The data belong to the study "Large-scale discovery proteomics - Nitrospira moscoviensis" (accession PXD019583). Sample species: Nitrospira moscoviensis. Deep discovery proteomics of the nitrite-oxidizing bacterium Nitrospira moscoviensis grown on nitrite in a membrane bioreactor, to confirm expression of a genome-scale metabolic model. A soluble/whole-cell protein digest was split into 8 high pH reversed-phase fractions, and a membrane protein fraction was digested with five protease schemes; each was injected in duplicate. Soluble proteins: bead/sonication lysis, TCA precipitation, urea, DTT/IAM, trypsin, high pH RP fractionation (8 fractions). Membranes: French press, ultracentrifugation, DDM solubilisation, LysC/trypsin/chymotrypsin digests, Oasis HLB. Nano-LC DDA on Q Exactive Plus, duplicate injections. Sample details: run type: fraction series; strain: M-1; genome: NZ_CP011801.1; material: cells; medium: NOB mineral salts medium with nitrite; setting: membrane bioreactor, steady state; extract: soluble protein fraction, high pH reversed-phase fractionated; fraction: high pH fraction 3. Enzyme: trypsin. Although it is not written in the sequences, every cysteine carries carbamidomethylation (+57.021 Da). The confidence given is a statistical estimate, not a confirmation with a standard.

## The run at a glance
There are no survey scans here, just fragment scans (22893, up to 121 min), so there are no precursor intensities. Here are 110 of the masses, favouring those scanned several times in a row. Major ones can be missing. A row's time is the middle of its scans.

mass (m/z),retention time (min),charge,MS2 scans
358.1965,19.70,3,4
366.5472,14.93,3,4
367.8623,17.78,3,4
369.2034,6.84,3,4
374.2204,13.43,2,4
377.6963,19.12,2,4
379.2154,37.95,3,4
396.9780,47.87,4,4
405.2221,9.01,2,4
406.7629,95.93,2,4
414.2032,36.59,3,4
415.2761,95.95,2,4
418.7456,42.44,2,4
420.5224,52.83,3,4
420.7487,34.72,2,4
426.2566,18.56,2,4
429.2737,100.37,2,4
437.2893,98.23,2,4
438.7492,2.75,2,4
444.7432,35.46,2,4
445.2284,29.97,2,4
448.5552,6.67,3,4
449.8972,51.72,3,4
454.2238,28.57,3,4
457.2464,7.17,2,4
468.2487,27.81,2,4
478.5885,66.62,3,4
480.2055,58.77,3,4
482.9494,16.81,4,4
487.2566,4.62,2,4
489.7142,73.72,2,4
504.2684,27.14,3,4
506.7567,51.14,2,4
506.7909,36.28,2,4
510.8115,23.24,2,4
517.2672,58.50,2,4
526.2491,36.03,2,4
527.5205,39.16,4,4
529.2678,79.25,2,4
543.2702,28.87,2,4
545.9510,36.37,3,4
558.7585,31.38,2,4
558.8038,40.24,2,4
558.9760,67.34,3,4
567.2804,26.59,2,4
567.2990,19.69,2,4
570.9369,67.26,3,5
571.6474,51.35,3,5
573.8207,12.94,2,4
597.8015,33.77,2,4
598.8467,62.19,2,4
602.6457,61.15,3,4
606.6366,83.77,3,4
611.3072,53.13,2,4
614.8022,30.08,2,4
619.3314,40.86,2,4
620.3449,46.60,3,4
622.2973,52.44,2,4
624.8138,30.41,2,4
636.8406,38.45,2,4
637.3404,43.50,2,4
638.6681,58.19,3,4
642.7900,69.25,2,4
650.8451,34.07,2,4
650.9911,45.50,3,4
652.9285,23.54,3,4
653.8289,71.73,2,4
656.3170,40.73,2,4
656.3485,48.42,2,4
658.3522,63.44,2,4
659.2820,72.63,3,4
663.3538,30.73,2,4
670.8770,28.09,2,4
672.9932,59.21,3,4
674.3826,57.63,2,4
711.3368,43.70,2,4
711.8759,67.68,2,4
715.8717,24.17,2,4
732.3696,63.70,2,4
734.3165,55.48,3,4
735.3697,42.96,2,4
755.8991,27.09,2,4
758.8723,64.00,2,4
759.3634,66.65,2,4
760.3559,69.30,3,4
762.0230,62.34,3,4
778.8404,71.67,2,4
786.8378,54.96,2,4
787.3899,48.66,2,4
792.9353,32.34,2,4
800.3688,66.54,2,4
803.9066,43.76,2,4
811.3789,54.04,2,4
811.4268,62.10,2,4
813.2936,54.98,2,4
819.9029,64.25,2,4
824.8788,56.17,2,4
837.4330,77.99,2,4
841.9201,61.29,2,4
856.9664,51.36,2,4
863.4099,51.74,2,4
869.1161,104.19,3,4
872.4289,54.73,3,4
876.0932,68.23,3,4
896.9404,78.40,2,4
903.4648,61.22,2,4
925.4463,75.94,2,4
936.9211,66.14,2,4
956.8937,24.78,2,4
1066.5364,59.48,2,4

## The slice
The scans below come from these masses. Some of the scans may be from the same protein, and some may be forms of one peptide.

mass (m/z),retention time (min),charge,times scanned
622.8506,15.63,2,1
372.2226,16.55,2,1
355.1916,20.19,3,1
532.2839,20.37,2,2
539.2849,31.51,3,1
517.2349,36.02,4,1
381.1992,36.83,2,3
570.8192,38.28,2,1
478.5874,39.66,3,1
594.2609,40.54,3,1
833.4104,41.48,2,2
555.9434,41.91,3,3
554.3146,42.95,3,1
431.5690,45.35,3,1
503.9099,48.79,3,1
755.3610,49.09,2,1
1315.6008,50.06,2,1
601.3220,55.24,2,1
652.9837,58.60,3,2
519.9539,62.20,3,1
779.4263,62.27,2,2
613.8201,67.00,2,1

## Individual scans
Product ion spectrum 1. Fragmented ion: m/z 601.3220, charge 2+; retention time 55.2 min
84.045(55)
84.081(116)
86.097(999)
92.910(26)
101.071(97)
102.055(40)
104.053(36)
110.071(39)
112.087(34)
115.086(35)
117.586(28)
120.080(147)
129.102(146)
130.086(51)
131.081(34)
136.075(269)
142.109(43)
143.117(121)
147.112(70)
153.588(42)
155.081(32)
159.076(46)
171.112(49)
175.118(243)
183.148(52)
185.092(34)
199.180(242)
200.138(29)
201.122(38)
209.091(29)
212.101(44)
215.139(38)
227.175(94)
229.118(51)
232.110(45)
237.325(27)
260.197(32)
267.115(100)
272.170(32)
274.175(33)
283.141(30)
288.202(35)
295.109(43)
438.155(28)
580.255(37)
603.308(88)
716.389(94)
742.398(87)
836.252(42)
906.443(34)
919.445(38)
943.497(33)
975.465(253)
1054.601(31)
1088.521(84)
Best match: ILGSDLGEIER
How sure: probable
Lower-ranked matches: none
Ion assignments:
84.045  imm(E-H2O)
86.097  imm(L/I)
102.055  imm(E)
112.087  imm(R-NH3)
143.117  internal LG-CO
171.112  internal LG
175.118  y1
199.180  a2
201.122  internal DL-CO
227.175  b2
229.118  internal DL
603.308  y5
716.389  y6
975.465  y9

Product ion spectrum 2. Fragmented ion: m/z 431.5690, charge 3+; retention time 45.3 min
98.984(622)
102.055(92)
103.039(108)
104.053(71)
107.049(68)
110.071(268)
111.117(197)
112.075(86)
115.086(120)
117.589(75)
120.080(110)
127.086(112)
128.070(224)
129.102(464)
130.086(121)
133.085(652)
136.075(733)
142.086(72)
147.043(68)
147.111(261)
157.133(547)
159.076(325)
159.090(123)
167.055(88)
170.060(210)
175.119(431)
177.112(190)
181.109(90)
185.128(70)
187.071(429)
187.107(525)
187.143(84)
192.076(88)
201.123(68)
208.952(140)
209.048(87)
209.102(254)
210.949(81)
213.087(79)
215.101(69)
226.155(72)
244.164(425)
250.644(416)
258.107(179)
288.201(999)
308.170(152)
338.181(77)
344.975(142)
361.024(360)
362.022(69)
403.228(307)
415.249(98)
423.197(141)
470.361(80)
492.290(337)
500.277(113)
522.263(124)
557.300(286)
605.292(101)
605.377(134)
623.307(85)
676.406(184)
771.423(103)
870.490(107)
Best match: DVAHVTLGPDIR
How sure: secure
Lower-ranked matches: none
Ion assignments:
110.071  imm(H)
175.119  y1
187.107  a2
215.101  b2
250.644  y4(2+)
288.201  y2
308.170  internal VAH
338.181  internal HVT
403.228  y3
423.197  b4
500.277  y4
522.263  b5
557.300  y5
605.292  b6-H2O
623.307  b6
771.423  y7
870.490  y8
Looks chimeric with: DAALAFVR (2+), giving b2 187.071, b3 258.107, y4 492.290, y5 605.377, y6 676.406

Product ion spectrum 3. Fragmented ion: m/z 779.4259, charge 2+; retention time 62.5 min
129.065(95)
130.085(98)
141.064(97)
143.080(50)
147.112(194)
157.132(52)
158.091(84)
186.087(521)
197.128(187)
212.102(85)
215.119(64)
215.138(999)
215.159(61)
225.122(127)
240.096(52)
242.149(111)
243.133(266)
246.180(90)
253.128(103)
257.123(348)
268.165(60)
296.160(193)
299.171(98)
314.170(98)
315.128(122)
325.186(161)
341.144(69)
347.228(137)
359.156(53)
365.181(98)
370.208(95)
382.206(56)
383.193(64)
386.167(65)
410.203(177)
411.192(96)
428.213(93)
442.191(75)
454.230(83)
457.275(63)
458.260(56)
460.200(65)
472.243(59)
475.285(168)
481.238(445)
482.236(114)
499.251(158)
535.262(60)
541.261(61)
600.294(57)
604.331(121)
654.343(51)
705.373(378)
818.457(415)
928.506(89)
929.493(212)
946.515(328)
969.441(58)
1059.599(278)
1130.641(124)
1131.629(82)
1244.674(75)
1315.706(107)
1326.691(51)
Best match: EIANALQITEQTVK
How sure: secure
Lower-ranked matches: none
Ion assignments:
130.085  y1-NH3
147.112  y1
158.091  internal AN-CO
186.087  internal AN
215.138  a2
225.122  b2-H2O
242.149  internal LQ
243.133  b2
246.180  y2
257.123  internal ANA
296.160  b3-H2O
299.171  internal IAN
314.170  b3
341.144  internal TEQ-H2O
347.228  y3
359.156  internal TEQ
370.208  internal IANA
410.203  b4-H2O
428.213  b4
457.275  y4-H2O
458.260  y4-NH3
460.200  internal TEQT
475.285  y4
481.238  b5-H2O
499.251  b5
604.331  y5
705.373  y6
818.457  y7
928.506  y8-H2O
929.493  y8-NH3
946.515  y8
1059.599  y9
1130.641  y10
1244.674  y11
1315.706  y12

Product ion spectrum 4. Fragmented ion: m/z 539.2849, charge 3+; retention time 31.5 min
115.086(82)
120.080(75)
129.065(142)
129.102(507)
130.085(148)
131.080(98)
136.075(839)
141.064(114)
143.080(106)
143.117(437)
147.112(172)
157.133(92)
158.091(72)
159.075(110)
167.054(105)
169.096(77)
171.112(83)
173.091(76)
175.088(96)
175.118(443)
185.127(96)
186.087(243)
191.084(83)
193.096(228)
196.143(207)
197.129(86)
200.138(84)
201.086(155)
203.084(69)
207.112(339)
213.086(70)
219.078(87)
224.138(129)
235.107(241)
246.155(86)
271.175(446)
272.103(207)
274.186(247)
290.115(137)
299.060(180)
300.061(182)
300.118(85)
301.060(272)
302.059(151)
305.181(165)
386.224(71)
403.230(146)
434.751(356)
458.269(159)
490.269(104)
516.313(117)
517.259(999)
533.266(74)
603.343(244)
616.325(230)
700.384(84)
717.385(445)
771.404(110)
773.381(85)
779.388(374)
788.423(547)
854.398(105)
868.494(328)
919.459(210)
Best match: YAAELAEPAGGKPVSR
How sure: favoured
Lower-ranked matches: none
Ion assignments:
136.075  imm(Y)
158.091  y1-NH3
175.118  y1
186.087  internal AGG
207.112  a2
235.107  b2
386.224  y8(2+)
434.751  y9(2+)
458.269  y4
490.269  y10-H2O(2+)
868.494  y9

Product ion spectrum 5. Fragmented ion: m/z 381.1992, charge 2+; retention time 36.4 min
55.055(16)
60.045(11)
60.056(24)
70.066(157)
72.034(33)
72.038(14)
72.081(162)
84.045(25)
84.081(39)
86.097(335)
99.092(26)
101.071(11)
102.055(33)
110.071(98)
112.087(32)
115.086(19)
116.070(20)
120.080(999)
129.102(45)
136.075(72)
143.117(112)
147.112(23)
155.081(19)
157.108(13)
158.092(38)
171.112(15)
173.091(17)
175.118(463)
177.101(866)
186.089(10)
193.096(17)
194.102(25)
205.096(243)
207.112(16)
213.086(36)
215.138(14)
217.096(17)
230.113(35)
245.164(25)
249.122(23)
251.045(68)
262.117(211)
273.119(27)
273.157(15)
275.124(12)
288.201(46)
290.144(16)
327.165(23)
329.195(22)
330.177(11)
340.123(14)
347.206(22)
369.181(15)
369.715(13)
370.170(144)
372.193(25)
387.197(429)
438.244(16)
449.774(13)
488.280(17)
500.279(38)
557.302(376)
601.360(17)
Best match: GFGLPDR
How sure: secure
Lower-ranked matches: none
Ion assignments:
70.066  imm(P)
86.097  imm(L/I)
112.087  imm(R-NH3)
120.080  imm(F)
143.117  internal GL-CO
157.108  y1-H2O
158.092  y1-NH3
171.112  internal GL
175.118  y1
177.101  a2
205.096  b2
213.086  internal PD
262.117  b3
273.119  y2-NH3
290.144  y2
370.170  y3-NH3
372.193  parent-H2O(2+)
387.197  y3
500.279  y4
557.302  y5

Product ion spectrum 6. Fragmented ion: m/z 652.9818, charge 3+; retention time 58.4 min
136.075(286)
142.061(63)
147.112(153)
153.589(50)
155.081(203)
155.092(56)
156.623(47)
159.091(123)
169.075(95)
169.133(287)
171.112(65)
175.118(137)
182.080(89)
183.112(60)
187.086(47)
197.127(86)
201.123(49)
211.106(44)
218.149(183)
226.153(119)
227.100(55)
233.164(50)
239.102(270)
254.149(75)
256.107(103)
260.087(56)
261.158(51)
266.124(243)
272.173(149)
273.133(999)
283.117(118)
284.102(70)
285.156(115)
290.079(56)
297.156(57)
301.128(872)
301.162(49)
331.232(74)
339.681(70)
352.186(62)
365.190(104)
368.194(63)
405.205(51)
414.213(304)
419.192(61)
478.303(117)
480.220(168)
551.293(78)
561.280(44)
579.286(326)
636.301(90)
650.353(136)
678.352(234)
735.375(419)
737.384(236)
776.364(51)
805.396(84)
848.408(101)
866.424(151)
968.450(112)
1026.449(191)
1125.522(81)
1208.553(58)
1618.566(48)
Best match: HQVDVVGPVCESGDFLAK
How sure: probable
Lower-ranked matches: none
Ion assignments:
147.112  y1
201.123  y2-NH3
218.149  y2
254.149  internal VGP
260.087  internal SGD
266.124  b2
331.232  y3
339.681  b6(2+)
365.190  b3
368.194  b7(2+)
478.303  y4
480.220  b4
551.293  a5
561.280  b5-H2O
579.286  b5
650.353  y6
678.352  b6
735.375  b7
737.384  y7
848.408  y8-H2O
866.424  y8
1026.449  y9
1125.522  y10

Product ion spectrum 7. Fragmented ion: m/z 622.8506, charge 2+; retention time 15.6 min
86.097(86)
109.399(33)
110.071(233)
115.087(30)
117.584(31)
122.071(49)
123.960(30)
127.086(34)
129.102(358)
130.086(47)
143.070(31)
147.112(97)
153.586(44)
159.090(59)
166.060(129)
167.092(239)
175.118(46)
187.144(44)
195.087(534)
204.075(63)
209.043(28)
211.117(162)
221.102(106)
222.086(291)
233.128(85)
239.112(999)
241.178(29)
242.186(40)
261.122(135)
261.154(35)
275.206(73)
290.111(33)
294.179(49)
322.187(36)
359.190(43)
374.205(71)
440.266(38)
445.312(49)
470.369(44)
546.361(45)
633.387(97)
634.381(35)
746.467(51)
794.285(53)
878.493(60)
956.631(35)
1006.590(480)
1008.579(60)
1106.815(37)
Best match: THPYISTGLKK
How sure: secure
Lower-ranked matches: none
Ion assignments:
86.097  imm(L/I)
110.071  imm(H)
129.102  y1-H2O
130.086  y1-NH3
147.112  y1
211.117  a2
221.102  b2-H2O
233.128  internal PY-CO
239.112  b2
242.186  internal LK
261.122  internal PY
275.206  y2
359.190  internal ISTG
374.205  internal PYI
445.312  y4
546.361  y5
633.387  y6
746.467  y7
1006.590  y9

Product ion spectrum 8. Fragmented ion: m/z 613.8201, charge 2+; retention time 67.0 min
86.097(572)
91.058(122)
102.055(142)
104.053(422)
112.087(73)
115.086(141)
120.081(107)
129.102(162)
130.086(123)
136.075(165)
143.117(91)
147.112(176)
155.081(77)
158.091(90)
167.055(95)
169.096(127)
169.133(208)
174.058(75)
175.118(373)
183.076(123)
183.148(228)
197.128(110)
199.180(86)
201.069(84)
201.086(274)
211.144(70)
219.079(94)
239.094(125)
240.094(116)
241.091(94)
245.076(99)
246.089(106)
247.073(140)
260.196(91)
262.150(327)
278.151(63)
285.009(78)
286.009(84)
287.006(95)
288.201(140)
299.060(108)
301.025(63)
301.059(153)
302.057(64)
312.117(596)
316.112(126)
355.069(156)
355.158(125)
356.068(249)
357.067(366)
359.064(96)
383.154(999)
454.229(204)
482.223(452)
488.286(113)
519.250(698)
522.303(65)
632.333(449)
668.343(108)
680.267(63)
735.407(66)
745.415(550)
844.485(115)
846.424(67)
Best match: (pyro)-QAEAVLIGAESR
How sure: secure
Lower-ranked matches: none
Ion assignments:
86.097  imm(L/I)
102.055  imm(E)
112.087  imm(R-NH3)
155.081  a2
158.091  y1-NH3
175.118  y1
183.076  b2
201.086  internal AE
262.150  y2
312.117  b3
355.158  a4
383.154  b4
454.229  a5
482.223  b5
519.250  y5
632.333  y6
745.415  y7
844.485  y8

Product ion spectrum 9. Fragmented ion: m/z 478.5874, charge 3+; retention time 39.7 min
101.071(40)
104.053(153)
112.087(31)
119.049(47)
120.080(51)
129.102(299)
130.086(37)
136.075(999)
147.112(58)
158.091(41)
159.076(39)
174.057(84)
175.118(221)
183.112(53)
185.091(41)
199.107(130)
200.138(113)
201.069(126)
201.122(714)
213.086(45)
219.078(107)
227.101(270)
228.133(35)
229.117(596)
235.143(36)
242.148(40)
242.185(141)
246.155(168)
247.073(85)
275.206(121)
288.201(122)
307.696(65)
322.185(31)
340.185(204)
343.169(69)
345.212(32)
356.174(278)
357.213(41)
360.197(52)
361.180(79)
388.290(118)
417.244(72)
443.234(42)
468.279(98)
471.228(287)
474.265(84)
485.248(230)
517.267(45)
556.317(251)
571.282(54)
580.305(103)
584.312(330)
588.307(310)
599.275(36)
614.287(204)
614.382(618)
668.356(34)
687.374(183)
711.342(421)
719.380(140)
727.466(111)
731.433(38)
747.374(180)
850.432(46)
Best match: RGEQLYVNIDRA
How sure: secure
Lower-ranked matches: none
Ion assignments:
101.071  imm(Q)
112.087  imm(R-NH3)
136.075  imm(Y)
246.155  y2
343.169  b3
361.180  y3
443.234  a4
471.228  b4
474.265  y4
556.317  a5
571.282  y5-NH3
584.312  b5
588.307  y5
687.374  y6
719.380  a6
747.374  b6
850.432  y7

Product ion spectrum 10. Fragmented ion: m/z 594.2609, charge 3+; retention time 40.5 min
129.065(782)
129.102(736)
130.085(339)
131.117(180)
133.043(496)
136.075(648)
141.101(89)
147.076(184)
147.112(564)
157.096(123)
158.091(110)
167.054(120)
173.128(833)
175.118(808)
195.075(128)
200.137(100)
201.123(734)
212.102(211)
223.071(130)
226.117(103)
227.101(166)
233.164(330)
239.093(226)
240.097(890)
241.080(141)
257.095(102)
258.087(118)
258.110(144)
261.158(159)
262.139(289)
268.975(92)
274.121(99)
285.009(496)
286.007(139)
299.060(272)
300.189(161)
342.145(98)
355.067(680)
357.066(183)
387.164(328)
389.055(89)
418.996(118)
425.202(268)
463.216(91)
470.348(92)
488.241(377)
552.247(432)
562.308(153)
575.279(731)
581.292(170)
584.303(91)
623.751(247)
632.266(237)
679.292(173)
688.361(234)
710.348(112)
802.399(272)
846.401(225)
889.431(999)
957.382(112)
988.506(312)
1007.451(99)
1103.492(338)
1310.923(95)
Best match: EQFLCPCHQGVYDK
How sure: secure
Lower-ranked matches: none
Ion assignments:
129.102  y1-H2O
130.085  y1-NH3
133.043  imm(C(cam))
136.075  imm(Y)
147.112  y1
240.097  b2-H2O
241.080  b2-NH3
258.110  b2
262.139  y2
387.164  b3-H2O
425.202  y3
552.247  y9(2+)
581.292  y5
623.751  y10-NH3(2+)
632.266  y10(2+)
679.292  internal PCHQGV
846.401  y7
1103.492  y9

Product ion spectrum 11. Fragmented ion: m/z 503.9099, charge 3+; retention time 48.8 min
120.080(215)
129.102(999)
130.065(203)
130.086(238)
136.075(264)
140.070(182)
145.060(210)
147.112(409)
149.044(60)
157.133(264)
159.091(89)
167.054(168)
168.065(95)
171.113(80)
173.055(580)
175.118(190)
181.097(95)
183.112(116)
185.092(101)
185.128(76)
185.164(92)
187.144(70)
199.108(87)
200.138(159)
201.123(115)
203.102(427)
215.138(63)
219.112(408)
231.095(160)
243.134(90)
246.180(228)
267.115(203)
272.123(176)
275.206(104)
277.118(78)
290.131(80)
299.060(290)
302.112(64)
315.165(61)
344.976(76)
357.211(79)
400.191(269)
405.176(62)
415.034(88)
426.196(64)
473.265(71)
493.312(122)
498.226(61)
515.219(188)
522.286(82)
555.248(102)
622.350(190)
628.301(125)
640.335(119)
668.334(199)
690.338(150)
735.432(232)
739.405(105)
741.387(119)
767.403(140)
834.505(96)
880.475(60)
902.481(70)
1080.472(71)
Best match: TEAKDWEQFEVK
How sure: probable
Lower-ranked matches: none
Ion assignments:
120.080  imm(F)
129.102  y1-H2O
130.086  y1-NH3
147.112  y1
159.091  imm(W)
203.102  a2
231.095  b2
246.180  y2
357.211  y3-H2O
522.286  y4

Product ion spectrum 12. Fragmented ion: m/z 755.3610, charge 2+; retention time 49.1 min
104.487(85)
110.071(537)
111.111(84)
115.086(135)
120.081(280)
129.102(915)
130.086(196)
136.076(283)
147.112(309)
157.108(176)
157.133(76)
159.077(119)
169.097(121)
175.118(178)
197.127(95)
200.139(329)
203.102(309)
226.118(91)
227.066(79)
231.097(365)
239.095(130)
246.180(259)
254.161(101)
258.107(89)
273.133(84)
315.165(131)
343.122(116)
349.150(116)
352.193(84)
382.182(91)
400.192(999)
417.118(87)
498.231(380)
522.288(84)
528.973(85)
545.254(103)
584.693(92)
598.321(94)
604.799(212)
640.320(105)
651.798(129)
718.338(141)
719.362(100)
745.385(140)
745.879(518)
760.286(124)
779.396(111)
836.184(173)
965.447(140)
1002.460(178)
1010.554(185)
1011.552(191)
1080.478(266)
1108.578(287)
The same neutral mass as scan 11, in a different charge state and at about the same time. Recurring here: scan 11's b2, y1, y2 and y4.
Best match: TEAKDWEQFEVK
How sure: secure
Lower-ranked matches: none
Ion assignments:
120.081  imm(F)
129.102  y1-H2O
130.086  y1-NH3
147.112  y1
203.102  a2
231.097  b2
246.180  y2
315.165  internal AKD
522.288  y4
545.254  b5
604.799  y9(2+)
640.320  y10(2+)
779.396  y6

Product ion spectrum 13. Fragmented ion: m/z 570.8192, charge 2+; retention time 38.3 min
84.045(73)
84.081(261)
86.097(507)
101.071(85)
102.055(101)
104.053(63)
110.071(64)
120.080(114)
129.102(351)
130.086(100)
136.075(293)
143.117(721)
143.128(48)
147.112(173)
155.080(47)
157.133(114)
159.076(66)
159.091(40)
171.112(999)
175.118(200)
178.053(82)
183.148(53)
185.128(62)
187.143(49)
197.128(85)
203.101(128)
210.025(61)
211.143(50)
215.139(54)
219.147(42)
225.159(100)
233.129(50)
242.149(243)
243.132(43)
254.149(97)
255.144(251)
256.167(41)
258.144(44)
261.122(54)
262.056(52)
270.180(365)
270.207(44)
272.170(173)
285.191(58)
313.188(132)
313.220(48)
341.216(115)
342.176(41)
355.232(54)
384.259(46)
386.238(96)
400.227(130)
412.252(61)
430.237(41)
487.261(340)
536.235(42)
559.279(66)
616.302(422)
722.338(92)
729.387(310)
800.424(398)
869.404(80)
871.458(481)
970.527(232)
Best match: AVVAALESGAPR
How sure: secure
Lower-ranked matches: none
Ion assignments:
84.045  imm(E-H2O)
86.097  imm(L/I)
102.055  imm(E)
143.117  a2
157.133  internal AL-CO
171.112  b2
175.118  y1
185.128  internal AL
215.139  internal LE-CO
242.149  internal VAA
243.132  internal LE
255.144  y2-NH3
256.167  internal AAL
270.180  b3
272.170  y2
313.220  a4
341.216  b4
355.232  internal VAAL
384.259  a5
400.227  y4
412.252  b5
487.261  y5
616.302  y6
729.387  y7
800.424  y8
871.458  y9
970.527  y10

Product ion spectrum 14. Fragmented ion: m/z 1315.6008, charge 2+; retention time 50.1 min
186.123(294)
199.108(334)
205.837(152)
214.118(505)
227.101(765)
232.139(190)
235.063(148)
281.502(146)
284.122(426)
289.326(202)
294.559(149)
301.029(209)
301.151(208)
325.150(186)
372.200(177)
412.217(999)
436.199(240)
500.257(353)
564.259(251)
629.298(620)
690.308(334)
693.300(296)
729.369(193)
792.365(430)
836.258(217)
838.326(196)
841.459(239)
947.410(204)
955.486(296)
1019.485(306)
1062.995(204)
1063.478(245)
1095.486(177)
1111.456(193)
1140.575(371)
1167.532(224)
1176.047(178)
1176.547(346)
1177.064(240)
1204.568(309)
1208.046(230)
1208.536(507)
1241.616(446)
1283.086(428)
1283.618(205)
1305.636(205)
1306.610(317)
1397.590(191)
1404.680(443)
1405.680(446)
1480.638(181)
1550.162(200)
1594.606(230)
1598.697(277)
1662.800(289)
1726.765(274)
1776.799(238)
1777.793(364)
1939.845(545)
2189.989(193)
Best match: none found

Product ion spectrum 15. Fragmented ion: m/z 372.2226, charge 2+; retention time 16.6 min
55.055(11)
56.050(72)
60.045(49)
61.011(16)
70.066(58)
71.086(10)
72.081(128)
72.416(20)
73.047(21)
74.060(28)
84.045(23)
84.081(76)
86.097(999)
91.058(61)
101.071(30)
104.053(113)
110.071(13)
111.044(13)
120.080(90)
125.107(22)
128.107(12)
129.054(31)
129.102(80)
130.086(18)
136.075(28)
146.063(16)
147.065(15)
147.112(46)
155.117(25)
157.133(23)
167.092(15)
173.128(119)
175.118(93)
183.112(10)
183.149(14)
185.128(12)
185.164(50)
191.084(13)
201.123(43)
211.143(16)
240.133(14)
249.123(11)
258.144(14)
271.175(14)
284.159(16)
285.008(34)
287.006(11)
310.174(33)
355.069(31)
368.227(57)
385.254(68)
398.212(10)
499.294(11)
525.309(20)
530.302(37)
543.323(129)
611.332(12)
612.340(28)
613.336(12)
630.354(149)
Best match: LSGTPLR
How sure: secure
Lower-ranked matches: none
Ion assignments:
60.045  imm(S)
70.066  imm(P)
74.060  imm(T)
86.097  imm(L/I)
173.128  a2
175.118  y1
183.112  b2-H2O
183.149  internal PL-CO
201.123  b2
211.143  internal PL
240.133  b3-H2O
258.144  b3
271.175  y2-NH3
368.227  y3-NH3
385.254  y3
525.309  y5-H2O
543.323  y5
612.340  y6-H2O
630.354  y6

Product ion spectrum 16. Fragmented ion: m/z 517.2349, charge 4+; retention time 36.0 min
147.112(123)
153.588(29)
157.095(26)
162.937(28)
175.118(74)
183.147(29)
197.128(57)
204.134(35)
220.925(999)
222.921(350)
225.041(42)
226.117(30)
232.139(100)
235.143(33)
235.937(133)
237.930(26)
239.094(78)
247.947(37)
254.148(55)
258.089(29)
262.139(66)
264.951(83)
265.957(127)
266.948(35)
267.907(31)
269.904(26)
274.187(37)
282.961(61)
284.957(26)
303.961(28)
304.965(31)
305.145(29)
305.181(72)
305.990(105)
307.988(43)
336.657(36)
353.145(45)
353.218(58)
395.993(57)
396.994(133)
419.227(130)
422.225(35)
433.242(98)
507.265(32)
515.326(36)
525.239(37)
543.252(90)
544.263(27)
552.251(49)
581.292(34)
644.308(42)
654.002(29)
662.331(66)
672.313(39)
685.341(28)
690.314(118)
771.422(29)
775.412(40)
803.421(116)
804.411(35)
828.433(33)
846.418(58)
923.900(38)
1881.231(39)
Against scan 10, this peptide measures about 285.15 Da heavier. Recurring here: that scan's y1, y2, y5, y7 and y9(2+). Moved by the same mass: scan 10's b2 to 543.252 (b4 here).
Best match: EREQFLCPCHQGVYDK
How sure: probable
Lower-ranked matches: none
Ion assignments:
147.112  y1
262.139  y2
336.657  b5-H2O(2+)
525.239  b4-H2O
543.252  b4
552.251  y9(2+)
581.292  y5
672.313  b5-H2O
690.314  b5
846.418  y7

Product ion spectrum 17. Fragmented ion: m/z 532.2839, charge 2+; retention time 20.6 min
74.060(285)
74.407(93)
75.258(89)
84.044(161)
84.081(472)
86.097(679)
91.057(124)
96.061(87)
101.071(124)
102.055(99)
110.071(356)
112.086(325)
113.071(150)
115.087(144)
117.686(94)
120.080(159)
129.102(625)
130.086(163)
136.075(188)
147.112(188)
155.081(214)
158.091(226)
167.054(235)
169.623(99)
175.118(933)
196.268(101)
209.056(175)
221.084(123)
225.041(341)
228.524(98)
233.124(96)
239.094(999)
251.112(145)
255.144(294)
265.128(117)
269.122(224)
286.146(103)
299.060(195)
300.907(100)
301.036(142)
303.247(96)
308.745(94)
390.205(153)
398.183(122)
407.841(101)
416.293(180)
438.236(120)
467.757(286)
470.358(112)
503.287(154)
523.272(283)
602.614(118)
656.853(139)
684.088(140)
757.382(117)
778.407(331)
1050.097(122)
Best match: ERFQLTNR
How sure: secure
Lower-ranked matches: none
Ion assignments:
74.060  imm(T)
84.044  imm(E-H2O)
86.097  imm(L/I)
101.071  imm(Q)
102.055  a1
112.086  imm(R-NH3)
120.080  imm(F)
158.091  y1-NH3
175.118  y1
269.122  b2-NH3
286.146  b2
390.205  y3
467.757  y7(2+)
503.287  y4
523.272  parent-H2O(2+)
757.382  b6-H2O
778.407  y6

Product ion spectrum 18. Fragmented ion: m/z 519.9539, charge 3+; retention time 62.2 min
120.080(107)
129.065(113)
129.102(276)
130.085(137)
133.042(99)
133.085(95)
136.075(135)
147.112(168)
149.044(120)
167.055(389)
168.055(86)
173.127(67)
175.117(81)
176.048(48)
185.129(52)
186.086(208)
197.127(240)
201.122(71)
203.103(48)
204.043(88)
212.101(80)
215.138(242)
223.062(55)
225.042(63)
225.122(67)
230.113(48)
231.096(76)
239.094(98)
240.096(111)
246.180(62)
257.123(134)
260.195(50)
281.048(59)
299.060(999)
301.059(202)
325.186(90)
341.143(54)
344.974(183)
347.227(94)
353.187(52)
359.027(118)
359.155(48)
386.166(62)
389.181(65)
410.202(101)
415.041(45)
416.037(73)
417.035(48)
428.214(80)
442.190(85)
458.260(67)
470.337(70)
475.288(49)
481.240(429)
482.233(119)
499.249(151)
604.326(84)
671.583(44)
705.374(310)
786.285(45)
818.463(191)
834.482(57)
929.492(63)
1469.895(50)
Same neutral mass as scan 3, at another charge and at about the same time. The peaks in common include that scan's b5, y1, y2, y3, y4, y5, y6 and y7.
Best match: EIANALQITEQTVK
How sure: secure
Lower-ranked matches: none
Ion assignments:
129.102  y1-H2O
130.085  y1-NH3
147.112  y1
215.138  a2
225.122  b2-H2O
246.180  y2
257.123  internal ANA
341.143  internal TEQ-H2O
347.227  y3
353.187  y6(2+)
359.155  internal TEQ
410.202  b4-H2O
428.214  b4
458.260  y4-NH3
475.288  y4
481.240  b5-H2O
499.249  b5
604.326  y5
705.374  y6
818.463  y7
929.492  y8-NH3

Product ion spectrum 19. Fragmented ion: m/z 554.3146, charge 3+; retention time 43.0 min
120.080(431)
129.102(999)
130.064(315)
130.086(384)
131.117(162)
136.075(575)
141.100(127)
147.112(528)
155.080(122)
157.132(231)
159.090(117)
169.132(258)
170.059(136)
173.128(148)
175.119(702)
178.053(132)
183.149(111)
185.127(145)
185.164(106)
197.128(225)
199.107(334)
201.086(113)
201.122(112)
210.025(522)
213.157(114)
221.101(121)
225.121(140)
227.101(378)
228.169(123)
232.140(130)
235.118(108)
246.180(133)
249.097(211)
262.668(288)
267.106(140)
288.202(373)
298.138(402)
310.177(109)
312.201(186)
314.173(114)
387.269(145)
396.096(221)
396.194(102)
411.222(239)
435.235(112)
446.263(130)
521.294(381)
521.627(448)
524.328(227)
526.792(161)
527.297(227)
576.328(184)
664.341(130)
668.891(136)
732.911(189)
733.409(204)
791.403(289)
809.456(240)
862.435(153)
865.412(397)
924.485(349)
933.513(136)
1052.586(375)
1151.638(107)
Best match: VPEALVKDGEVHVIR
How sure: secure
Lower-ranked matches: none
Ion assignments:
169.132  a2
175.119  y1
197.128  b2
262.668  y4(2+)
288.202  y2
298.138  internal PEA
312.201  y5(2+)
387.269  y3
411.222  internal PEAL
521.294  y14(3+)
521.627  y14(3+) isotope
524.328  y4
526.792  y9(2+)
576.328  y10(2+)
732.911  y13(2+)
733.409  y13(2+) isotope
809.456  y7
924.485  y8
1052.586  y9
1151.638  y10

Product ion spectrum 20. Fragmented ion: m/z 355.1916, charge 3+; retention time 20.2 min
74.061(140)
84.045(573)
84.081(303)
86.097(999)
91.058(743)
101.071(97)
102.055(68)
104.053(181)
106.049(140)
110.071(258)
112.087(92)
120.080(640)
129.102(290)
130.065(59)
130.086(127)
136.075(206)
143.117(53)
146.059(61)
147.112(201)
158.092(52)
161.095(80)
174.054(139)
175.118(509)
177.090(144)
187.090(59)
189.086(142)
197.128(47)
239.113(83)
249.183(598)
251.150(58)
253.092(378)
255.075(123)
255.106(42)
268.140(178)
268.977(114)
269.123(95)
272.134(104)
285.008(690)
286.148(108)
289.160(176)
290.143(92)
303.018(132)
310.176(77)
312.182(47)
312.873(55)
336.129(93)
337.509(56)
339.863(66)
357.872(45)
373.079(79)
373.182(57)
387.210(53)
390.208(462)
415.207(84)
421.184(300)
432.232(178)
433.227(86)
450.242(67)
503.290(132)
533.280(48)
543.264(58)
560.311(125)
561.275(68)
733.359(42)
Same neutral mass as scan 17, at another charge and at about the same time. Recurring here: scan 17's b2, y1, y3 and y4.
Best match: ERFQLTNR
How sure: secure
Lower-ranked matches: none
Ion assignments:
74.061  imm(T)
84.045  imm(E-H2O)
86.097  imm(L/I)
101.071  imm(Q)
102.055  a1
112.087  imm(R-NH3)
120.080  imm(F)
158.092  y1-NH3
175.118  y1
268.140  b2-H2O
269.123  b2-NH3
272.134  y2-NH3
286.148  b2
289.160  y2
373.182  y3-NH3
390.208  y3
415.207  b3-H2O
432.232  internal RFQ
503.290  y4
533.280  a4
543.264  b4-H2O
561.275  b4

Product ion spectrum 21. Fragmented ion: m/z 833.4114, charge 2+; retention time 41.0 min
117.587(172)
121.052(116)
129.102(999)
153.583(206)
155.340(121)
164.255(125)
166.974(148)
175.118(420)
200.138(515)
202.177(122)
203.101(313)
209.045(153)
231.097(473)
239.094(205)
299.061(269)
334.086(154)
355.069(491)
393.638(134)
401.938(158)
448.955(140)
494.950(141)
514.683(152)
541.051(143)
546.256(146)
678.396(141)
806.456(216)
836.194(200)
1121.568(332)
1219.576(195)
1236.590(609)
Best match: TEAKDWEQFEVKR
How sure: secure
Lower-ranked matches: none
Ion assignments:
175.118  y1
203.101  a2
231.097  b2
678.396  y5
806.456  y6
1121.568  y8
1219.576  y9-NH3
1236.590  y9

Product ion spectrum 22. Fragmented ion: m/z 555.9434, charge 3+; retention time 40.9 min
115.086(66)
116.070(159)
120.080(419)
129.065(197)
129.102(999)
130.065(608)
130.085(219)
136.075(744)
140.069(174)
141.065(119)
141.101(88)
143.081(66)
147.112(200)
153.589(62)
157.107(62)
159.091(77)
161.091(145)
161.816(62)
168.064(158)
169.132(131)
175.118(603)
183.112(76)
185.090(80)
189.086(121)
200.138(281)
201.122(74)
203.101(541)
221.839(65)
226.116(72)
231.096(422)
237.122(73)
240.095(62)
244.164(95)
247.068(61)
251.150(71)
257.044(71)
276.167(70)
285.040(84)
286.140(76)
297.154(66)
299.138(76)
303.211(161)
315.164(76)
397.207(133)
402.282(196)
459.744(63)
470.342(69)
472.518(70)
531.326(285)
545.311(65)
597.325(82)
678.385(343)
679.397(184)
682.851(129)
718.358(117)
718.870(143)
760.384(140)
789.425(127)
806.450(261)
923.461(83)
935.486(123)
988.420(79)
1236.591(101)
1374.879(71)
The same neutral mass as scan 21, in a different charge state and at about the same time. The peaks in common include scan 21's b2, y1, y5, y6 and y9.
Best match: TEAKDWEQFEVKR
How sure: secure
Lower-ranked matches: none
Ion assignments:
120.080  imm(F)
157.107  y1-H2O
159.091  imm(W)
175.118  y1
203.101  a2
231.096  b2
303.211  y2
315.164  internal AKD
402.282  y3
459.744  y7-NH3(2+)
531.326  y4
678.385  y5
682.851  y10(2+)
718.358  y11(2+)
789.425  y6-NH3
806.450  y6
935.486  y7
988.420  b8
1236.591  y9

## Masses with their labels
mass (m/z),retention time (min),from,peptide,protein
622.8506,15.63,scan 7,THPYISTGLKK,lysA
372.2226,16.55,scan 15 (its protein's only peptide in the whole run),LSGTPLR,HIT domain-containing protein (A0A0K2G8G5) (rests on one peptide)
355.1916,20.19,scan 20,ERFQLTNR,HTH luxR-type domain-containing protein (A0A0K2GFT1)
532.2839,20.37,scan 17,ERFQLTNR,HTH luxR-type domain-containing protein (A0A0K2GFT1)
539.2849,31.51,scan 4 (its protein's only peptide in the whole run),YAAELAEPAGGKPVSR (uncertain),"CYTH and CHAD domain-containing protein (A0A0K2GJH4), if the peptide is right (rests on one peptide)"
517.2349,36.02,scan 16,EREQFLCPCHQGVYDK,"Putative quinol-cytochrome c reductase, iron sulfur subunit (A0A0K2GAT1)"
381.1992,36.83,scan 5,GFGLPDR,HTH luxR-type domain-containing protein (A0A0K2GFT1)
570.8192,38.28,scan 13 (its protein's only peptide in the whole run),AVVAALESGAPR,ybgC (rests on one peptide)
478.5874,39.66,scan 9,RGEQLYVNIDRA,"Putative quinol-cytochrome c reductase, iron sulfur subunit (A0A0K2GAT1)"
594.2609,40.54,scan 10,EQFLCPCHQGVYDK,"Putative quinol-cytochrome c reductase, iron sulfur subunit (A0A0K2GAT1)"
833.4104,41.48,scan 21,TEAKDWEQFEVKR,HTH luxR-type domain-containing protein (A0A0K2GFT1)
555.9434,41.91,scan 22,TEAKDWEQFEVKR,HTH luxR-type domain-containing protein (A0A0K2GFT1)
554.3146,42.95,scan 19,VPEALVKDGEVHVIR,lysA
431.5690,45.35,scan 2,DVAHVTLGPDIR,cusA
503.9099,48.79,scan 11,TEAKDWEQFEVK,HTH luxR-type domain-containing protein (A0A0K2GFT1)
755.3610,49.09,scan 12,TEAKDWEQFEVK,HTH luxR-type domain-containing protein (A0A0K2GFT1)
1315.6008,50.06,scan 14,unassigned,-
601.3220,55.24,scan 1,ILGSDLGEIER,cusA
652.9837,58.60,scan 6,HQVDVVGPVCESGDFLAK,lysA
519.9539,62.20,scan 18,EIANALQITEQTVK,HTH luxR-type domain-containing protein (A0A0K2GFT1)
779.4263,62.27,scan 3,EIANALQITEQTVK,HTH luxR-type domain-containing protein (A0A0K2GFT1)
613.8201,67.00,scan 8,(pyro)-QAEAVLIGAESR,"Putative quinol-cytochrome c reductase, iron sulfur subunit (A0A0K2GAT1)"

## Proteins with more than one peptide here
- Scans 1 and 2: 2 peptides of Copper/silver efflux system, membrane component (cusA, A0A0K2GEE0). These scans cover residues 261-272 and 685-695 of its 1043 residues.
- Scans 3, 5, 11, 12, 17, 18, 20, 21 and 22: 5 peptides of HTH luxR-type domain-containing protein (NITMOv2_3419, A0A0K2GFT1). These scans cover residues 82-94, 107-113, 141-148 and 164-177 of its 202 residues.
- Scans 6, 7 and 19: 3 peptides of Diaminopimelate decarboxylase (lysA, A0A0K2G781). These scans cover residues 158-168, 335-352 and 387-401 of its 420 residues.
- Scans 8, 9, 10 and 16: 4 peptides of Putative quinol-cytochrome c reductase, iron sulfur subunit (NITMOv2_1279, A0A0K2GAT1). These scans cover residues 46-57, 101-116 and 137-148 of its 148 residues.